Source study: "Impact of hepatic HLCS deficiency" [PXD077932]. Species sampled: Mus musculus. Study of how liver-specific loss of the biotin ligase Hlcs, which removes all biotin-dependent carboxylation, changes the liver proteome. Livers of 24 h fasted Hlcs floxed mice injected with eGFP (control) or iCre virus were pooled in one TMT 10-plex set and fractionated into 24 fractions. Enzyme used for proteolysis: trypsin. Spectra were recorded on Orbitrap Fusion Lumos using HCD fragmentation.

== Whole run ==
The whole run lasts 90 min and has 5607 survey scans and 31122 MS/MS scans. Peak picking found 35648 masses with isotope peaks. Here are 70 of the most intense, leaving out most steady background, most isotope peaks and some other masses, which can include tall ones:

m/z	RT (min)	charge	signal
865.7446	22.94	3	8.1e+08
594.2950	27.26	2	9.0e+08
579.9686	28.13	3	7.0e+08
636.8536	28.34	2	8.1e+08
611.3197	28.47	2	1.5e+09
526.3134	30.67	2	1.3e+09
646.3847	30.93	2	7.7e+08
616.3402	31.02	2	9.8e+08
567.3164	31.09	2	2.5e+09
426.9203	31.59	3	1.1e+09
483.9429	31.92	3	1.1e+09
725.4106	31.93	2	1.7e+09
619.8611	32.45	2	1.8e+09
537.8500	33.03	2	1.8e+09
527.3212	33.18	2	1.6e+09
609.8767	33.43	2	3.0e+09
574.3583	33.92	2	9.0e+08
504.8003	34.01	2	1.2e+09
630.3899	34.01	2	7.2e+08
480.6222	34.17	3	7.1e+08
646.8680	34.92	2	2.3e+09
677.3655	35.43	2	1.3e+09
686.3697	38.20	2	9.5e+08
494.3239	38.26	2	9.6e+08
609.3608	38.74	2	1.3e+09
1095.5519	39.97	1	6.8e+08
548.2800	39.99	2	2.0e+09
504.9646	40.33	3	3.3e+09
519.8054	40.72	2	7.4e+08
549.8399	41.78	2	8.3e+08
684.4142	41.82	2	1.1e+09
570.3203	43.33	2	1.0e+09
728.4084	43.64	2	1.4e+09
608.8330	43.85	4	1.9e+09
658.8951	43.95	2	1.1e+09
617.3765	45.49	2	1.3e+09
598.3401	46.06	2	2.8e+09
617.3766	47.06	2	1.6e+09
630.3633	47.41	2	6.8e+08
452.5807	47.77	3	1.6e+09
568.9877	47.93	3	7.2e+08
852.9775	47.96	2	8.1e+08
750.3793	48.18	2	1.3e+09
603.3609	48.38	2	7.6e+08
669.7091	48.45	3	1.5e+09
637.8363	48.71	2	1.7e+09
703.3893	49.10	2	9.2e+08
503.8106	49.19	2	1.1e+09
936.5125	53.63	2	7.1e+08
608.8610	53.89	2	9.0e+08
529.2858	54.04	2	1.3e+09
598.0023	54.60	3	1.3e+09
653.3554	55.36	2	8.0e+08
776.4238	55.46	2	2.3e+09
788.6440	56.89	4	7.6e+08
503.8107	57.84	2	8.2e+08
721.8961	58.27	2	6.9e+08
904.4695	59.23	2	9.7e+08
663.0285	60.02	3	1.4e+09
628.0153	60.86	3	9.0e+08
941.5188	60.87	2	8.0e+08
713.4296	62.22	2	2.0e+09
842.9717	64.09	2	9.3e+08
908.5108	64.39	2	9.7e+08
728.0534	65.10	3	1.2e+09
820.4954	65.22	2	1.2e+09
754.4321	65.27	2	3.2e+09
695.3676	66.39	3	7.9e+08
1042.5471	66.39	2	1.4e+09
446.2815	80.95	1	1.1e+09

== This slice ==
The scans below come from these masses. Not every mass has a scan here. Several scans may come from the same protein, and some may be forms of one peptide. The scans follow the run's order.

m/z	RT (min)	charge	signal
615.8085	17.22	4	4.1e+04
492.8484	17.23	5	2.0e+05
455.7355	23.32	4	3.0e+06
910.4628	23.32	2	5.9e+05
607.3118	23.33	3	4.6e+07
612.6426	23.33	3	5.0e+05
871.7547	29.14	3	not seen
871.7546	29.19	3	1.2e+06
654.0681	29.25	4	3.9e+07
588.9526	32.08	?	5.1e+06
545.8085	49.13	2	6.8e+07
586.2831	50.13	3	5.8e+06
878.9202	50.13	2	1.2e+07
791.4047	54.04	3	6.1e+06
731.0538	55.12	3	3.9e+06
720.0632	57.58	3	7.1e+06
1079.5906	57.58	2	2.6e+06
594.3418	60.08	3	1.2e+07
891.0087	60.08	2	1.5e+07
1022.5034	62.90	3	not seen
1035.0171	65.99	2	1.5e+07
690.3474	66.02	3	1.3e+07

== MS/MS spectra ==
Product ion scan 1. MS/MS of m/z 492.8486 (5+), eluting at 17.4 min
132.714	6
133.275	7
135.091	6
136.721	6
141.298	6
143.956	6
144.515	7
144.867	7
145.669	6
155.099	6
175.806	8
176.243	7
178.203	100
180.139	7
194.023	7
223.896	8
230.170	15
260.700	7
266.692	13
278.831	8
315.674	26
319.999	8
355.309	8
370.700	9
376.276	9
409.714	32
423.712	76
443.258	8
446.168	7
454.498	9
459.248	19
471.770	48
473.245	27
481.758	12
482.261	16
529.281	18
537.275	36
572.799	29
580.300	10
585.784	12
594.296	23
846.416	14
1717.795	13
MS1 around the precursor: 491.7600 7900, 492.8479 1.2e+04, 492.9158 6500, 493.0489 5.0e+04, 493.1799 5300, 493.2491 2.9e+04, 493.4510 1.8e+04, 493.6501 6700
Match: (tmt)-REDSEVQNESDGHTDRK(tmt)
How sure: 0.99
Protein: Protein IWS1 homolog (Iws1, Q8C1D8)
Fragment assignments:
b(5) 2+: 423.712
y(6) 2+: 471.770
b(7) 2+: 537.275
y(8) 2+: 572.799
b(6) 2+: 473.245
b(3) 2+: 315.674
b(8) 2+: 594.296
y(7) 2+: 529.281
cleaved tag: 230.170
b(5): 846.416
y(2) 2+: 266.692
b(8)-NH3 2+: 585.784
y(1): 376.276
y(5) 2+: 443.258

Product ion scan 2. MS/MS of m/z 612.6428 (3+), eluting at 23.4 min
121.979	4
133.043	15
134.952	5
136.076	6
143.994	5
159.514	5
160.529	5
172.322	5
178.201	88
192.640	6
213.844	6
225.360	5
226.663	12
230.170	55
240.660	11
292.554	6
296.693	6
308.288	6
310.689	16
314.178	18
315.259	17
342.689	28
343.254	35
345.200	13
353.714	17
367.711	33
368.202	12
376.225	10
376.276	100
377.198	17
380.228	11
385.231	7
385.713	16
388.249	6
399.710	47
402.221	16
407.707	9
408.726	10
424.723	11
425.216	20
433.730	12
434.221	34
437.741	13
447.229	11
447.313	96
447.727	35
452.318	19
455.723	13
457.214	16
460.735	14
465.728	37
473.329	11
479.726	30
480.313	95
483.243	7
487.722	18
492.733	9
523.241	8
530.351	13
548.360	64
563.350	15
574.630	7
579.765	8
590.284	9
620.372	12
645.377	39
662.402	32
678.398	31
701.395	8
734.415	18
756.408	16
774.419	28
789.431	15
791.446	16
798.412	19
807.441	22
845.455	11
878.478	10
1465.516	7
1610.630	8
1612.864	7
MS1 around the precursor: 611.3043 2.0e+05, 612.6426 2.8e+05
Match: (tmt)-IHM(diox)GNC(cam)AENTAK(tmt)
How sure: 0.85
Alternatives: none of these 0.15
Protein: Acetyl-CoA acetyltransferase, mitochondrial (Acat1, Q8QZT1)
Fragment assignments:
y(1): 376.276
y(2): 447.313
b(2): 480.313
y(3): 548.360
cleaved tag: 230.170
y(4)-NH3: 645.377
b(1): 343.254
y(4): 662.402
y(5)-NH3: 774.419
a(2): 452.318
b(6) 2+: 487.722
a(1): 315.259
y(5): 791.446
immonium C(cam): 133.043
y(3)-H2O: 530.351
y(6)-NH3: 845.455
b(2) 2+: 240.660
b(5) 2+: 407.707
b(7) 2+: 523.241

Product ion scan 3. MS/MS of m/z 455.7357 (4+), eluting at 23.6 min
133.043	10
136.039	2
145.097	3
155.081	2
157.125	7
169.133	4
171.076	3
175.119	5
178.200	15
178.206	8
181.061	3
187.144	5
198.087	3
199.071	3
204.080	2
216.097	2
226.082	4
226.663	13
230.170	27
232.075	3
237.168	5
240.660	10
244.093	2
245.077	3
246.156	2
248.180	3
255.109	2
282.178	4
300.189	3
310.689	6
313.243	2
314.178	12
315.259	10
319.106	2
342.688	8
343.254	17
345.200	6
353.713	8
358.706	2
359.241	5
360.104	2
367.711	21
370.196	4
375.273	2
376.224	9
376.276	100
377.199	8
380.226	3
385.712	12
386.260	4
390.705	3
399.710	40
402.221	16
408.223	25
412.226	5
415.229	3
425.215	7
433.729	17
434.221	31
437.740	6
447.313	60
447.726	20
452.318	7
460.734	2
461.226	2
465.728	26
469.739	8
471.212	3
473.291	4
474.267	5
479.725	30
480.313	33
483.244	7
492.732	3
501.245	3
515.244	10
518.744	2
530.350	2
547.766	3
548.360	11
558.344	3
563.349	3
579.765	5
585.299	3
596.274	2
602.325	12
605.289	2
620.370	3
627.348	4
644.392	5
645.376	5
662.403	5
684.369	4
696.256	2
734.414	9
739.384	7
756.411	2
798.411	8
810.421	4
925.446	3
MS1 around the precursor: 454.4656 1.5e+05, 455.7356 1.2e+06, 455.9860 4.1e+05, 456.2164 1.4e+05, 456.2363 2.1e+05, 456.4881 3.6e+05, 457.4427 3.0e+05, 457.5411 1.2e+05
Against scan 2, this peptide measures about 15.99 Da lighter. Recurring here: that scan's b(1), b(2), b(2) 2+, y(1), y(2), y(3) and y(4). Moved by the same mass, divided by the ion's charge: that scan's b(5) 2+ to 399.710, b(6) 2+ to 479.725, b(7) 2+ to 515.244.
Match: (tmt)-IHM(ox)GNC(cam)AENTAK(tmt)
How sure: 0.99
Protein: Acetyl-CoA acetyltransferase, mitochondrial (Acat1, Q8QZT1)
Fragment assignments:
y(1): 376.276
y(2): 447.313
b(5) 2+: 399.710
b(2): 480.313
b(6) 2+: 479.725
cleaved tag: 230.170
b(1): 343.254
b(3) 2+: 314.178
y(3): 548.360
immonium C(cam): 133.043
a(1): 315.259
b(7) 2+: 515.244
b(2) 2+: 240.660
b(5)-CH4SO: 734.414
b(5): 798.411
b(4) 2+: 342.688
a(2): 452.318
y(4)-H2O: 644.392
y(4): 662.403
y(4)-NH3: 645.376
b(8) 2+: 579.765
int EN-H2O: 226.082
b(4): 684.369
b(3): 627.348
int C(cam)A: 232.075
b(4)-CH4SO: 620.370
b(5)-H2O 2+: 390.705
b(6)-NH3 2+: 471.212
int NT-H2O: 198.087
b(3)-CH4SO: 563.349
y(3)-H2O: 530.350
int C(cam)A-CO: 204.080
int M(ox)GN: 319.106
int NT: 216.097
int EN: 244.093

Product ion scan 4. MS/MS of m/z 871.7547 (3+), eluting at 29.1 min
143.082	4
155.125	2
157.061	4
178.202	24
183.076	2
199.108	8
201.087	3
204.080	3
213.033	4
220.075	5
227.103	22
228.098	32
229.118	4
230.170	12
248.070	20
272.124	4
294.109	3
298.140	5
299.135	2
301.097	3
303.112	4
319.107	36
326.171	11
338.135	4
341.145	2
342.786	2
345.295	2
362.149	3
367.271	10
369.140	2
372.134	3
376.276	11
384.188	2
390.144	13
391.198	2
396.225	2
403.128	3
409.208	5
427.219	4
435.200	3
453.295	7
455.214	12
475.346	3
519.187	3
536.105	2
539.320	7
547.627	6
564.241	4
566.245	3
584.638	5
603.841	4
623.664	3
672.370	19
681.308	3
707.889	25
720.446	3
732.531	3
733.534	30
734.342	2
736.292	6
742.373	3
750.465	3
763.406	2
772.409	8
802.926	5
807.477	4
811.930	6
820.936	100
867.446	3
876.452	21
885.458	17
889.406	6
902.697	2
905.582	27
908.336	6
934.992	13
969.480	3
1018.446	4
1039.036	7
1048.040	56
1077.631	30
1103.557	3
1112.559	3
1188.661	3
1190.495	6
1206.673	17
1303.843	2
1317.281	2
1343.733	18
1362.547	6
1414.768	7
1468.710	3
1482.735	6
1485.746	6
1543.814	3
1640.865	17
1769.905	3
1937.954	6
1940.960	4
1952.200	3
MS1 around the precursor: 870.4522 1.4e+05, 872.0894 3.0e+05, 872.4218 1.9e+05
Match: SC(cam)AAEPEVEPEAHEGDGDK(tmt)K(tmt)
How sure: 0.99
Protein: Hepatoma-derived growth factor (Hdgf, P51859)
Fragment assignments:
y(11) 2+: 820.936
y(15) 2+: 1048.040
b(3): 319.107
y(2): 733.534
y(6): 1077.631
y(4): 905.582
y(9) 2+: 707.889
int EP: 227.103
y(12)-H2O 2+: 876.452
b(2): 248.070
y(8) 2+: 672.370
y(8): 1343.733
y(7): 1206.673
y(12) 2+: 885.458
y(11): 1640.865
b(4): 390.144
y(13) 2+: 934.992
int EPEV: 455.214
cleaved tag: 230.170
y(1): 376.276
int PEV: 326.171
y(2) 2+: 367.271
int EP-CO: 199.108
y(10) 2+: 772.409
y(6) 2+: 539.320
y(15)-H2O 2+: 1039.036
y(9): 1414.768
y(4) 2+: 453.295
y(11)-H2O 2+: 811.930
a(2): 220.075
int AEP: 298.140
int EV: 229.118
int AAE: 272.124
int C(cam)AA: 303.112
y(7) 2+: 603.841
int PEAHE: 564.241
int AA: 143.082
b(5): 519.187
a(4): 362.149
y(10): 1543.814
y(16)-H2O 2+: 1103.557
y(7)-H2O: 1188.661
int PEAH: 435.200
b(4)-H2O: 372.134
y(12): 1769.905
int PEVEPE: 681.308
int AE: 201.087
y(16) 2+: 1112.559
b(3)-H2O: 301.097
y(10)-H2O 2+: 763.406
int AE-H2O: 183.076

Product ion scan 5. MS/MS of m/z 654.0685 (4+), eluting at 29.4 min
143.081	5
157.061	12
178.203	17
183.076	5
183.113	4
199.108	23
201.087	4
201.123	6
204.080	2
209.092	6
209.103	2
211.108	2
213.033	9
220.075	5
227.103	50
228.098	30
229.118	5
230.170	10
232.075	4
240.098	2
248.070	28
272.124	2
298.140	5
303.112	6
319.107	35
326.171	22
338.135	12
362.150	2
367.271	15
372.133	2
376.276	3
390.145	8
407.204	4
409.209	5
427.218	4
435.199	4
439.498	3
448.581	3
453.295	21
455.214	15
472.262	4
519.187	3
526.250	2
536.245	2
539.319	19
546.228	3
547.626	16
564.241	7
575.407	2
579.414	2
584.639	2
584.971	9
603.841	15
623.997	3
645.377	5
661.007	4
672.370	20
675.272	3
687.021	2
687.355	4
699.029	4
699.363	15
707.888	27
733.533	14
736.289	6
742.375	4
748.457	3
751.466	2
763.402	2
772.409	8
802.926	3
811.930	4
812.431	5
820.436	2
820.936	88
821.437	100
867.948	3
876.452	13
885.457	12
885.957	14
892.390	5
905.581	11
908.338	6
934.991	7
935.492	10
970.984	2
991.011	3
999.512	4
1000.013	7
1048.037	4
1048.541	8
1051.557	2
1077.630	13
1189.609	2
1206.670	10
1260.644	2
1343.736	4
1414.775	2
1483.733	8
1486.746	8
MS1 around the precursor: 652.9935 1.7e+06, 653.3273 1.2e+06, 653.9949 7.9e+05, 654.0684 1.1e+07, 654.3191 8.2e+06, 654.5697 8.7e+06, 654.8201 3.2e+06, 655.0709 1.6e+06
Same neutral mass as scan 4, at another charge and at about the same time. Shared peaks include scan 4's y(8) 2+, y(9), y(9) 2+, y(10) 2+, y(11) 2+, y(12) 2+, y(13) 2+ and y(15) 2+.
Match: SC(cam)AAEPEVEPEAHEGDGDK(tmt)K(tmt)
How sure: 0.99
Protein: Hepatoma-derived growth factor (Hdgf, P51859)
Fragment assignments:
y(11) 2+ isotope: 821.437
y(11) 2+: 820.936
int EP: 227.103
b(3): 319.107
b(2): 248.070
y(9) 2+: 707.888
int EP-CO: 199.108
int PEV: 326.171
y(4) 2+: 453.295
y(8) 2+: 672.370
y(6) 2+: 539.319
y(11) 3+: 547.626
int EPEV: 455.214
y(2) 2+: 367.271
y(7) 2+: 603.841
y(12) 2+ isotope: 885.957
y(2): 733.533
y(12)-H2O 2+: 876.452
y(6): 1077.630
y(12) 2+: 885.457
y(4): 905.581
y(13) 2+ isotope: 935.492
cleaved tag: 230.170
y(7): 1206.670
b(4): 390.145
y(15) 2+ isotope: 1048.541
y(10) 2+: 772.409
y(13) 2+: 934.991
y(14) 2+ isotope: 1000.013
int PEAHE: 564.241
int C(cam)AA: 303.112
int EV-CO: 201.123
int EP-H2O: 209.092
y(11)-H2O 2+ isotope: 812.431
int EV: 229.118
int AEP: 298.140
a(2): 220.075
int AA: 143.081
int AE-H2O: 183.076
int C(cam)A: 232.075
int AE: 201.087
y(8): 1343.736
y(15) 3+: 699.029
y(14) 2+: 999.512
y(11)-H2O 2+: 811.930
int PEAH: 435.199
y(15) 2+: 1048.037
y(9) 3+: 472.262
y(8) 3+: 448.581
b(5): 519.187
y(1): 376.276
int C(cam)A-CO: 204.080
int AH: 209.103
a(4): 362.150
b(4)-H2O: 372.133
int AAE: 272.124
y(10)-H2O 2+: 763.402
y(9): 1414.775
int EV-H2O: 211.108

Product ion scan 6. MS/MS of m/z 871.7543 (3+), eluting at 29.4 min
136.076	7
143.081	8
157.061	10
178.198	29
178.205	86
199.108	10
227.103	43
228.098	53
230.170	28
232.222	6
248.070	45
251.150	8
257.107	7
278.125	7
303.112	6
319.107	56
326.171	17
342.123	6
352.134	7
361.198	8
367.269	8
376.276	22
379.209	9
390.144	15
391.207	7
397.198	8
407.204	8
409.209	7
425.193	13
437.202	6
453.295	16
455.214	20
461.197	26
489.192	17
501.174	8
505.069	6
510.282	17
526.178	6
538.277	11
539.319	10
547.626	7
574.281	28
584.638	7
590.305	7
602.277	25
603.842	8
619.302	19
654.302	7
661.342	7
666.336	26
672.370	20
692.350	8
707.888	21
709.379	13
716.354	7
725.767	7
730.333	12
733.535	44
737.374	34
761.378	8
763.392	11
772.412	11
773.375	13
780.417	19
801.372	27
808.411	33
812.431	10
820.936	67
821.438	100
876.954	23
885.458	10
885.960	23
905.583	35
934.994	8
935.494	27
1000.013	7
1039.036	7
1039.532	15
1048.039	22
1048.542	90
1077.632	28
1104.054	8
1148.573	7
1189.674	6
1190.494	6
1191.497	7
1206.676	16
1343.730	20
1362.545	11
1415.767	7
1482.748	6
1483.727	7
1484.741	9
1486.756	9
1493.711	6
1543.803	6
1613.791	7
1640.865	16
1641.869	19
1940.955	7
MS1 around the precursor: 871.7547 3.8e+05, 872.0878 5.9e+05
Same precursor as scan 4 and at about the same time. Shared peaks include scan 4's y(9) 2+, y(10), y(10) 2+, y(11), y(11) 2+, y(12) 2+, y(13) 2+ and y(15) 2+.
Match: SC(cam)AAEPEVEPEAHEGDGDK(tmt)K(tmt)
How sure: 0.99
Protein: Hepatoma-derived growth factor (Hdgf, P51859)
Fragment assignments:
y(11) 2+ isotope: 821.438
y(11) 2+: 820.936
b(3): 319.107
b(2): 248.070
y(2): 733.535
y(4): 905.583
cleaved tag: 230.170
y(6): 1077.632
y(1): 376.276
y(15) 2+: 1048.039
y(9) 2+: 707.888
y(8): 1343.730
y(8) 2+: 672.370
int EPEV: 455.214
y(11) isotope: 1641.869
int PEV: 326.171
y(4) 2+: 453.295
y(11): 1640.865
y(7): 1206.676
b(4): 390.144
y(15)-NH3 2+: 1039.532
y(10) 2+: 772.412
y(6) 2+: 539.319
y(12) 2+: 885.458
y(16)-NH3 2+: 1104.054
y(2) 2+: 367.269
y(7) 2+: 603.842
b(5)-H2O: 501.174
y(13) 2+: 934.994
y(15)-H2O 2+: 1039.036
int C(cam)AA: 303.112
y(10): 1543.803

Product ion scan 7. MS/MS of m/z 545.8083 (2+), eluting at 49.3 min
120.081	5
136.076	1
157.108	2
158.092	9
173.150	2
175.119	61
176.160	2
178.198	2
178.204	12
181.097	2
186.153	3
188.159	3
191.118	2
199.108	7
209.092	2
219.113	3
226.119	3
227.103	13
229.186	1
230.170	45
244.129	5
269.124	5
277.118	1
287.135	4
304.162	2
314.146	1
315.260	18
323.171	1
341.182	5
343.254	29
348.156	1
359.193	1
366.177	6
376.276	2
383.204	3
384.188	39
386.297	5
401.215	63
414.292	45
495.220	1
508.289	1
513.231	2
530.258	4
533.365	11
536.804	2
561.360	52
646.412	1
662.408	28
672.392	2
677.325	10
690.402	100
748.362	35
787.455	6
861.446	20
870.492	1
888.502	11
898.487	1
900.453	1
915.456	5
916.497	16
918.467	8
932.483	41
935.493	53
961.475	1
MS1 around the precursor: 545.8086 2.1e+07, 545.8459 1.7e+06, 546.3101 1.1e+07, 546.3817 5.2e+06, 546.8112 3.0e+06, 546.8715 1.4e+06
Match: (tmt)-LAFEPER
How sure: 0.99
Protein: Zinc-alpha-2-glycoprotein (Azgp1, Q64726)
Fragment assignments:
b(4): 690.402
y(3): 401.215
y(1): 175.119
b(3): 561.360
b(2): 414.292
cleaved tag: 230.170
y(3)-NH3: 384.188
y(6): 748.362
b(1): 343.254
a(4): 662.408
a(1): 315.260
b(6): 916.497
int EP: 227.103
a(6): 888.502
a(3): 533.365
y(5): 677.325
y(1)-NH3: 158.092
int EP-CO: 199.108
b(5): 787.455
immonium F: 120.081
a(2): 386.297
y(2)-NH3: 287.135
y(4): 530.258
int AF: 219.113
y(3)-H2O: 383.204
precursor-H2O 2+: 536.804
b(4)-H2O: 672.392
int EP-H2O: 209.092
int AF-CO: 191.118
y(4)-NH3: 513.231
y(2): 304.162
y(1)-H2O: 157.108
int FE: 277.118
b(6)-H2O: 898.487
int AFE: 348.156

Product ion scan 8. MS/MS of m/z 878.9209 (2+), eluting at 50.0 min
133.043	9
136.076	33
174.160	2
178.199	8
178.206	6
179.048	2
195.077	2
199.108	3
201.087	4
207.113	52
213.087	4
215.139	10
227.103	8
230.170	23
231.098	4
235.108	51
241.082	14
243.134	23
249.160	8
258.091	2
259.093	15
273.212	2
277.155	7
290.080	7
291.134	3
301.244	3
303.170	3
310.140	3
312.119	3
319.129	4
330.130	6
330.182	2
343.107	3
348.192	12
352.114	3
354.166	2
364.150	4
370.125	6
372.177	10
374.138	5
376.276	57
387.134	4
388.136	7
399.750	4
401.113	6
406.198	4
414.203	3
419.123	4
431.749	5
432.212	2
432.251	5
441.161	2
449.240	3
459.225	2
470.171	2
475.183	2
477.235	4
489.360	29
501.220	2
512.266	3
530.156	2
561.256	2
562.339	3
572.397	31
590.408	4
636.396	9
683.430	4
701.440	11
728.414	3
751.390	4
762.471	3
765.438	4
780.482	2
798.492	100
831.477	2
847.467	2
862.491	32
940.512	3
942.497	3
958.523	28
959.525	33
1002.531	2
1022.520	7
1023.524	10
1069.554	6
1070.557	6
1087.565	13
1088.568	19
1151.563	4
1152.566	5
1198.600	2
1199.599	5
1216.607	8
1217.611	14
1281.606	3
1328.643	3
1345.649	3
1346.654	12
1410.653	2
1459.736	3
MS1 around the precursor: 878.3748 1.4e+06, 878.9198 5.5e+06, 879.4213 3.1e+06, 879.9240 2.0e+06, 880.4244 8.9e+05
Match: AYLEEEC(cam)PEM(ox)LK(tmt)
How sure: 0.99
Protein: Zinc-alpha-2-glycoprotein (Azgp1, Q64726)
Fragment assignments:
y(5)-CH4SO: 798.492
y(1): 376.276
a(2): 207.113
b(2): 235.108
y(6)-CH4SO isotope: 959.525
immonium Y: 136.076
y(5): 862.491
y(3)-CH4SO: 572.397
y(2): 489.360
y(6)-CH4SO: 958.523
cleaved tag: 230.170
y(7)-CH4SO: 1087.565
b(3): 348.192
y(4)-CH4SO: 701.440
int LEE: 372.177
immonium C(cam): 133.043
y(3): 636.396
y(8)-CH4SO: 1216.607
int EEE: 388.136
y(6): 1022.520
int EEE-H2O: 370.125
int EEC(cam)-H2O: 401.113
int PEM(ox): 374.138
y(7) isotope: 1152.566
y(4): 765.438
b(4): 477.235
int EEC(cam): 419.123
y(7): 1151.563
int EC(cam)P: 387.134
int YLE: 406.198
y(9)-CH4SO: 1345.649
a(4): 449.240
int LEE-H2O: 354.166
b(3)-H2O: 330.182
int LEEE: 501.220
b(4)-H2O: 459.225

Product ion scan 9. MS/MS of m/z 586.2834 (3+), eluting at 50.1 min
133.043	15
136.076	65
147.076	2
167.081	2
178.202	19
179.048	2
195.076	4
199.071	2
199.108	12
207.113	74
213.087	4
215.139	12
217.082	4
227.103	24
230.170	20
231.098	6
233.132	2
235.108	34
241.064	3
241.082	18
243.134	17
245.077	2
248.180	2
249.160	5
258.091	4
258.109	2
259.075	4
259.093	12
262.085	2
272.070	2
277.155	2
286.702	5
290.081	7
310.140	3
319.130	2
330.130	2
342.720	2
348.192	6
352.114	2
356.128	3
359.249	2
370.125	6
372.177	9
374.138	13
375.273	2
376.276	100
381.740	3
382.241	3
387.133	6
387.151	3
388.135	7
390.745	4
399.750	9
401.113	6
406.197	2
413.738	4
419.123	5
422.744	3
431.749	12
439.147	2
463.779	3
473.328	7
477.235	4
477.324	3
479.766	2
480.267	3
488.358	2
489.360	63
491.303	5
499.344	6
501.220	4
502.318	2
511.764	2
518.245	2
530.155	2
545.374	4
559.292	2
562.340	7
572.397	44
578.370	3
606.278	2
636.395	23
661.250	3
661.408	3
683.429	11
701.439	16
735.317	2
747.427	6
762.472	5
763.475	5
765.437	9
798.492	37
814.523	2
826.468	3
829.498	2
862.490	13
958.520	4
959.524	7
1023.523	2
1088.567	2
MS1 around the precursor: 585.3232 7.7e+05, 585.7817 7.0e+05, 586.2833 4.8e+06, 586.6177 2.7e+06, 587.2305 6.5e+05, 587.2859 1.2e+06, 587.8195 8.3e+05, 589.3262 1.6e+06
The same neutral mass as scan 8, at another charge and at about the same time. The peaks in common include that scan's b(2), b(3), b(4), y(1), y(2), y(3), y(4) and y(5).
Match: AYLEEEC(cam)PEM(ox)LK(tmt)
How sure: 0.99
Protein: Zinc-alpha-2-glycoprotein (Azgp1, Q64726)
Fragment assignments:
y(1): 376.276
a(2): 207.113
immonium Y: 136.076
y(2): 489.360
y(3)-CH4SO: 572.397
y(5)-CH4SO: 798.492
b(2): 235.108
int PE: 227.103
y(3): 636.395
cleaved tag: 230.170
int EE-H2O: 241.082
int LE: 243.134
y(4)-CH4SO: 701.439
immonium C(cam): 133.043
int PEM(ox): 374.138
y(5): 862.490
int LE-CO: 215.139
int PE-CO: 199.108
int EE: 259.093
y(5) 2+: 431.749
y(5)-CH4SO 2+: 399.750
int LEE: 372.177
y(4): 765.437
int EC(cam): 290.081
int EEE: 388.135
int EC(cam)P: 387.133
int EEC(cam)-H2O: 401.113
int EE-CO: 231.098
y(4)-H2O: 747.427
int EEE-H2O: 370.125
b(3): 348.192
int YL-CO: 249.160
int EEC(cam): 419.123
int LEEE: 501.220
b(4): 477.235
int C(cam)P: 258.091
y(6)-CH4SO: 958.520
y(5)-H2O 2+: 422.744
int PEM(ox)-H2O: 356.128
int YL: 277.155
int EC(cam)-H2O: 272.070
y(6) 2+: 511.764
b(5): 606.278
b(6): 735.317
y(6)-CH4SO 2+: 479.766
int YLE: 406.197
y(1)-NH3: 359.249
int EC(cam)-CO: 262.085

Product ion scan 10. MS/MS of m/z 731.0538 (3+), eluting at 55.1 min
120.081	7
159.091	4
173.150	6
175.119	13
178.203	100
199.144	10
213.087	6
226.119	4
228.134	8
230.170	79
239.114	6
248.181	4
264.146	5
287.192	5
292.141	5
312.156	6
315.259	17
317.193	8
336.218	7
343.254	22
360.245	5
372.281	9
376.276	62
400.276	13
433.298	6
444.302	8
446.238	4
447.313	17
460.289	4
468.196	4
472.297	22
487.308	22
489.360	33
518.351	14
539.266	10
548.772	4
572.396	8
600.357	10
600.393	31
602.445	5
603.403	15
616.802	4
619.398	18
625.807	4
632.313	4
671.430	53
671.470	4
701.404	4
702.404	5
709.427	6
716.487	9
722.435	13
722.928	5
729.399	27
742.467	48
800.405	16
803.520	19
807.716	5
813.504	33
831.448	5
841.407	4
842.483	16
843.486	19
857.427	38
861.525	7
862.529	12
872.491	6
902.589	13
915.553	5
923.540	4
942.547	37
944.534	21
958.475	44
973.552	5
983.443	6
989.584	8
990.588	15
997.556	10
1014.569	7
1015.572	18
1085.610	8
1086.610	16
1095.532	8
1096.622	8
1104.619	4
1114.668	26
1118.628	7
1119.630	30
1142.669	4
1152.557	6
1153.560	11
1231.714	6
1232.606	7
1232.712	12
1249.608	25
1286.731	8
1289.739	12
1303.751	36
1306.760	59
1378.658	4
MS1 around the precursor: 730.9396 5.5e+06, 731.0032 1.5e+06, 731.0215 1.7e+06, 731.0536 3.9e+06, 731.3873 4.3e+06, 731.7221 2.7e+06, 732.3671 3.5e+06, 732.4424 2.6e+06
Match: (tmt)-GISIAAAEPGHTGPAWEAAR
How sure: 0.99
Protein: Spartin (Spart, Q8R1X6)
Fragment assignments:
cleaved tag: 230.170
b(5): 671.430
b(6): 742.467
y(9): 958.475
y(8): 857.427
b(8): 942.547
b(7): 813.504
b(4): 600.393
y(12): 1249.608
b(3): 487.308
y(7): 800.405
b(2): 400.276
y(1): 175.119
y(10)-H2O 2+: 539.266
a(2): 372.281
y(3): 317.193
b(10): 1096.622
a(4): 572.396
y(10): 1095.532
y(11): 1152.557
int PGH: 292.141
b(1): 287.192
int GPA: 226.119
y(5): 632.313
y(13): 1378.658
immonium W: 159.091
y(4): 446.238
Probably mixed in: (tmt)-IEQELTAAK(tmt) (2+, m/z 730.94): y(1) 376.276, y(2) 447.313, b(2) 472.297, y(3) 518.351, b(3) 600.357, y(4) 619.398, b(4) 729.399, b(5) 842.483, y(6) 861.525, y(7) 989.584, b(7) 1014.569, b(8) 1085.610, y(8) 1118.628

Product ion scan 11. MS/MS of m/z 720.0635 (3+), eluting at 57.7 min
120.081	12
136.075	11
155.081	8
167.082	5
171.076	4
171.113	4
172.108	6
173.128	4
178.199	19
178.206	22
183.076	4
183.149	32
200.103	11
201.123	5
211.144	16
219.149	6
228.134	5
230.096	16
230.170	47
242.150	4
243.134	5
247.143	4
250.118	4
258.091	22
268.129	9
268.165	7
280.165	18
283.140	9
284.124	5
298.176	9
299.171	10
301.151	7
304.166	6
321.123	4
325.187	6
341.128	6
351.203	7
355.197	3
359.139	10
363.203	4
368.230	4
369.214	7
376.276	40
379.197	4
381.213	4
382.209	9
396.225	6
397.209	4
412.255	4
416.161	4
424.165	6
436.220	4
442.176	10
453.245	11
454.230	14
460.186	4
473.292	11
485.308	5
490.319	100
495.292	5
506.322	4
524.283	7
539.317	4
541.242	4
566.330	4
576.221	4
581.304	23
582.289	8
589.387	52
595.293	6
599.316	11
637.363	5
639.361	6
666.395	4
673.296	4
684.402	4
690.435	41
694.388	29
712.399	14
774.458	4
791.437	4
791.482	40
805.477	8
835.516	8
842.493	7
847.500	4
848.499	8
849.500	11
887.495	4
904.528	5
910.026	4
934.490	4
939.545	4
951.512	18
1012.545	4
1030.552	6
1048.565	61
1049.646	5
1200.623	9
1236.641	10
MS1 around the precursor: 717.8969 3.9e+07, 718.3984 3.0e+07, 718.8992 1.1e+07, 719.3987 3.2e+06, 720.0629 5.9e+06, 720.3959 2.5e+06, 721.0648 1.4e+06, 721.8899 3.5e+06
Match: QATLGAGLPISTPC(cam)TTVNK(tmt)
How sure: 0.99
Protein: Acetyl-CoA acetyltransferase, mitochondrial (Acat1, Q8QZT1)
Fragment assignments:
y(2): 490.319
y(7): 1048.565
y(3): 589.387
cleaved tag: 230.170
y(4): 690.435
y(1): 376.276
y(5): 791.482
int LP-CO: 183.149
b(8)-H2O: 694.388
b(7)-H2O: 581.304
int PC(cam): 258.091
y(6): 951.512
int PIS-H2O: 280.165
int PC(cam)-CO: 230.096
int LP: 211.144
b(5)-NH3: 454.230
b(8): 712.399
b(2): 200.103
b(7): 599.316
b(5)-H2O: 453.245
y(2)-NH3: 473.292
int TPC(cam): 359.139
int LGAG: 299.171
y(9): 1236.641
int PIS: 298.176
b(3)-H2O: 283.140
b(7)-NH3: 582.289
b(6)-H2O: 524.283
b(3): 301.151
int GLP: 268.165
int TPC(cam)-H2O: 341.128
y(7)-H2O: 1030.552
b(4)-H2O: 396.225
a(2): 172.108
b(3)-NH3: 284.124
int IS: 201.123
b(10)-H2O: 904.528
y(6)-NH3: 934.490
int PC(cam)TTVN: 673.296
int IS-CO: 173.128
a(8): 684.402
int TPC(cam)T: 460.186
b(9)-H2O: 791.437
int LGA: 242.150
y(5)-NH3: 774.458
int LG: 171.113
b(2)-NH3: 183.076
b(4)-NH3: 397.209

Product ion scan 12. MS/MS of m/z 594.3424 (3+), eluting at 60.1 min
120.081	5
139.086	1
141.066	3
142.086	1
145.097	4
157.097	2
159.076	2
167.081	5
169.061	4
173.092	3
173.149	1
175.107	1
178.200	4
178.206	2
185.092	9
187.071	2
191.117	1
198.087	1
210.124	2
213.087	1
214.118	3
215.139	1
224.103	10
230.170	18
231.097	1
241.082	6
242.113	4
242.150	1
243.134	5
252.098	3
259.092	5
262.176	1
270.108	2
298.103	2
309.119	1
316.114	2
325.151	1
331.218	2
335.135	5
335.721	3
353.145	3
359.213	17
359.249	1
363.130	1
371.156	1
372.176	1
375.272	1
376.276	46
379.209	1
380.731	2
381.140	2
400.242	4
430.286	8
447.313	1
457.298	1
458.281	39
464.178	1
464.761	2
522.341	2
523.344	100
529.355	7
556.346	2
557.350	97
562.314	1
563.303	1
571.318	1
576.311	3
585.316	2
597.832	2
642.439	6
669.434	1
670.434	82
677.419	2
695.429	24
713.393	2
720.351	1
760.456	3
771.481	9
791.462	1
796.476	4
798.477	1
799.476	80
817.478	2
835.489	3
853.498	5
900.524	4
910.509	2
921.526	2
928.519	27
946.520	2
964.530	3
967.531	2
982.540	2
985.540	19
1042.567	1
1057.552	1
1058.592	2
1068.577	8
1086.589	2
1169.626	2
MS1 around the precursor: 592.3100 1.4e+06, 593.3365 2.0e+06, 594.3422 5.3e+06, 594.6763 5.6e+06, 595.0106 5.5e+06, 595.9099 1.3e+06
Match: (tmt)-EVVLEEGTTAFK(tmt)
How sure: 0.99
Protein: Platelet glycoprotein 4 (Cd36, Q08857)
Fragment assignments:
y(2): 523.344
b(3): 557.350
b(4): 670.434
b(5): 799.476
y(1): 376.276
b(2): 458.281
b(6): 928.519
y(4): 695.429
b(7): 985.540
cleaved tag: 230.170
b(1): 359.213
a(5): 771.481
a(2): 430.286
b(8)-H2O: 1068.577
a(3): 529.355
int EE-H2O: 241.082
a(4): 642.439
int LE: 243.134
immonium F: 120.081
y(6): 853.498
int EE: 259.092
a(6): 900.524
int TA-CO: 145.097
int EG-H2O: 169.061
y(5): 796.476
y(6)-H2O: 835.489
int GT-H2O: 141.066
y(7)-H2O: 964.530
int TA: 173.092
a(1): 331.218
y(7): 982.540
int GT: 159.076
b(6)-H2O: 910.509
y(4)-H2O: 677.419
b(9)-H2O: 1169.626
int EEG-H2O: 298.103
b(7)-H2O: 967.531
int EEG: 316.114
int EG: 187.071
a(8): 1058.592
b(8): 1086.589
int EE-CO: 231.097
y(1)-NH3: 359.249
y(2) 2+: 262.176
int LEE: 372.176
int LE-CO: 215.139

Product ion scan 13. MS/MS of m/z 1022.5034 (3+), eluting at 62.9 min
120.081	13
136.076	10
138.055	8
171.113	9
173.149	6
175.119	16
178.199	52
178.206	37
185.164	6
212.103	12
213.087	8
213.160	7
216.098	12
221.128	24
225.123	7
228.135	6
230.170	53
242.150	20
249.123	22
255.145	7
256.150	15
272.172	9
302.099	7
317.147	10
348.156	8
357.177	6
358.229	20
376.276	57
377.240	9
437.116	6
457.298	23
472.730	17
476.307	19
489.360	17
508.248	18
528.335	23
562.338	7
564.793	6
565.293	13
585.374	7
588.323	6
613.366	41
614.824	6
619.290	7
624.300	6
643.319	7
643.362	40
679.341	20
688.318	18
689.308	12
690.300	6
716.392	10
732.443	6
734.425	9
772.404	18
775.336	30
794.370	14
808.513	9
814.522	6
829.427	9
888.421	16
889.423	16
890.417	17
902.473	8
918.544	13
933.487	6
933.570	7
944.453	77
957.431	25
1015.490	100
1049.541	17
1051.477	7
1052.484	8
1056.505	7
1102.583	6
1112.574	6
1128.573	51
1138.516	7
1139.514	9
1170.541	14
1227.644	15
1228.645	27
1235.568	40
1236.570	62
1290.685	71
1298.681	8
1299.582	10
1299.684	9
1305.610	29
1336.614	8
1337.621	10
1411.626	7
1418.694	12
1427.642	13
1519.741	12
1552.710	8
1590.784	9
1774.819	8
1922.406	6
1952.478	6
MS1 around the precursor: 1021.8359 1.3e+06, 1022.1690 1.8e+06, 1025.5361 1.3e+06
Match: (tmt)-FVHPC(cam)TQM(ox)EVATIGGEEC(cam)VLGLTDR isolated at M+1
How sure: 0.90
Protein: Elongator complex protein 1 (Elp1, Q7TT37)
Fragment assignments:
cleaved tag: 230.170
b(3): 613.366
y(12): 1305.610
b(2): 476.307
b(9) 2+: 688.318
y(1): 175.119
immonium F: 120.081
y(14): 1519.741
y(13): 1418.694
b(1): 377.240
y(15): 1590.784
a(3): 585.374
y(8): 933.487

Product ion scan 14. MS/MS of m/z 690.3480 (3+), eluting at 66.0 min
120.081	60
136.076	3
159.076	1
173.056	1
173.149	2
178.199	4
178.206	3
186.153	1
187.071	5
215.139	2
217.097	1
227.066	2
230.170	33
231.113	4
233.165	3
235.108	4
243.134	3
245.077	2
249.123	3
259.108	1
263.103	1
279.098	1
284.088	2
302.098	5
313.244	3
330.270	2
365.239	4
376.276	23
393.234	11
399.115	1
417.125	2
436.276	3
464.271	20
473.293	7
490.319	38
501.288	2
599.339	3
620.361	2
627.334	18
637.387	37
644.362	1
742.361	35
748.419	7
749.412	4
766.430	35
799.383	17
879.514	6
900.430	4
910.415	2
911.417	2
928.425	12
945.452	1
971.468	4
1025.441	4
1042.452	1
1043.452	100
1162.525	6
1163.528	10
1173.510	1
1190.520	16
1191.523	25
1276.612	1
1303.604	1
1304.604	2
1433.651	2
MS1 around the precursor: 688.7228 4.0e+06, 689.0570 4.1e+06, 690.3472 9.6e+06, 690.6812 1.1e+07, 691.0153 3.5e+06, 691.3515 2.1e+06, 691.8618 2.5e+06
Match: (tmt)-YAYDGEDFIEFNK(tmt)
How sure: 0.99
Protein: Zinc-alpha-2-glycoprotein (Azgp1, Q64726)
Fragment assignments:
b(7): 1043.452
immonium F: 120.081
y(2): 490.319
y(3): 637.387
b(4): 742.361
y(4): 766.430
cleaved tag: 230.170
y(1): 376.276
b(2): 464.271
b(3): 627.334
b(5): 799.383
b(8): 1190.520
b(6): 928.425
b(1): 393.234
y(4)-H2O: 748.419
y(2)-NH3: 473.293
a(8): 1162.525
y(5): 879.514
int DGE: 302.098
int GE: 187.071
int AY: 235.108
a(6): 900.430
b(7)-H2O: 1025.441
a(1): 365.239
int IE: 243.134
a(3): 599.339
immonium Y: 136.076
a(2): 436.276
int DGE-H2O: 284.088
y(3)-NH3: 620.361
int DGED: 417.125
int ED: 245.077
int IE-CO: 215.139
int ED-H2O: 227.066
b(9) isotope: 1304.604
b(6)-H2O: 910.415
int DF: 263.103
b(9): 1303.604
int GE-CO: 159.076
int YD: 279.098
int DG: 173.056

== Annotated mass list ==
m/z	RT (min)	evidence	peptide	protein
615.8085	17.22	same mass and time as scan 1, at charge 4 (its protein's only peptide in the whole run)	(tmt)-REDSEVQNESDGHTDRK(tmt)	Iws1 (rests on one peptide)
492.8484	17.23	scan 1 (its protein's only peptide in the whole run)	(tmt)-REDSEVQNESDGHTDRK(tmt)	Iws1 (rests on one peptide)
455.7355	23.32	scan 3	(tmt)-IHM(ox)GNC(cam)AENTAK(tmt)	Acat1
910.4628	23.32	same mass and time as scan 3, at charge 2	(tmt)-IHM(ox)GNC(cam)AENTAK(tmt)	Acat1
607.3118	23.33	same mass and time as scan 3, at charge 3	(tmt)-IHM(ox)GNC(cam)AENTAK(tmt)	Acat1
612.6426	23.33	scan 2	(tmt)-IHM(diox)GNC(cam)AENTAK(tmt)	Acat1
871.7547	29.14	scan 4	SC(cam)AAEPEVEPEAHEGDGDK(tmt)K(tmt)	Hdgf
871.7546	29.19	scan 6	SC(cam)AAEPEVEPEAHEGDGDK(tmt)K(tmt)	Hdgf
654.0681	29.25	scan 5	SC(cam)AAEPEVEPEAHEGDGDK(tmt)K(tmt)	Hdgf
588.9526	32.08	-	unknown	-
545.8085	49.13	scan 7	(tmt)-LAFEPER	Azgp1
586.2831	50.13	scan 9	AYLEEEC(cam)PEM(ox)LK(tmt)	Azgp1
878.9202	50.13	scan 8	AYLEEEC(cam)PEM(ox)LK(tmt)	Azgp1
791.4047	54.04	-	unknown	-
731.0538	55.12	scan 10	(tmt)-GISIAAAEPGHTGPAWEAAR	Spart
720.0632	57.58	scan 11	QATLGAGLPISTPC(cam)TTVNK(tmt)	Acat1
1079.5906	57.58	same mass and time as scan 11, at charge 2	QATLGAGLPISTPC(cam)TTVNK(tmt)	Acat1
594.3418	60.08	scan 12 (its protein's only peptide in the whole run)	(tmt)-EVVLEEGTTAFK(tmt)	Cd36 (rests on one peptide)
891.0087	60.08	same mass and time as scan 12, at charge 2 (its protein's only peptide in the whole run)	(tmt)-EVVLEEGTTAFK(tmt)	Cd36 (rests on one peptide)
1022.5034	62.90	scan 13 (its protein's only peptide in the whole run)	(tmt)-FVHPC(cam)TQM(ox)EVATIGGEEC(cam)VLGLTDR isolated at M+1	Elp1 (rests on one peptide)
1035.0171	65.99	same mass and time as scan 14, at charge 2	(tmt)-YAYDGEDFIEFNK(tmt)	Azgp1
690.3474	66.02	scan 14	(tmt)-YAYDGEDFIEFNK(tmt)	Azgp1

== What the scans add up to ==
- Scans 2, 3 and 11: 2 peptides of Acetyl-CoA acetyltransferase, mitochondrial (Acat1, Q8QZT1). These scans cover residues 103-121 and 188-199 of its 424 residues.
- Scans 7, 8, 9 and 14: 3 peptides of Zinc-alpha-2-glycoprotein (Azgp1, Q64726). These scans cover residues 132-144, 175-186 and 241-247 of its 307 residues.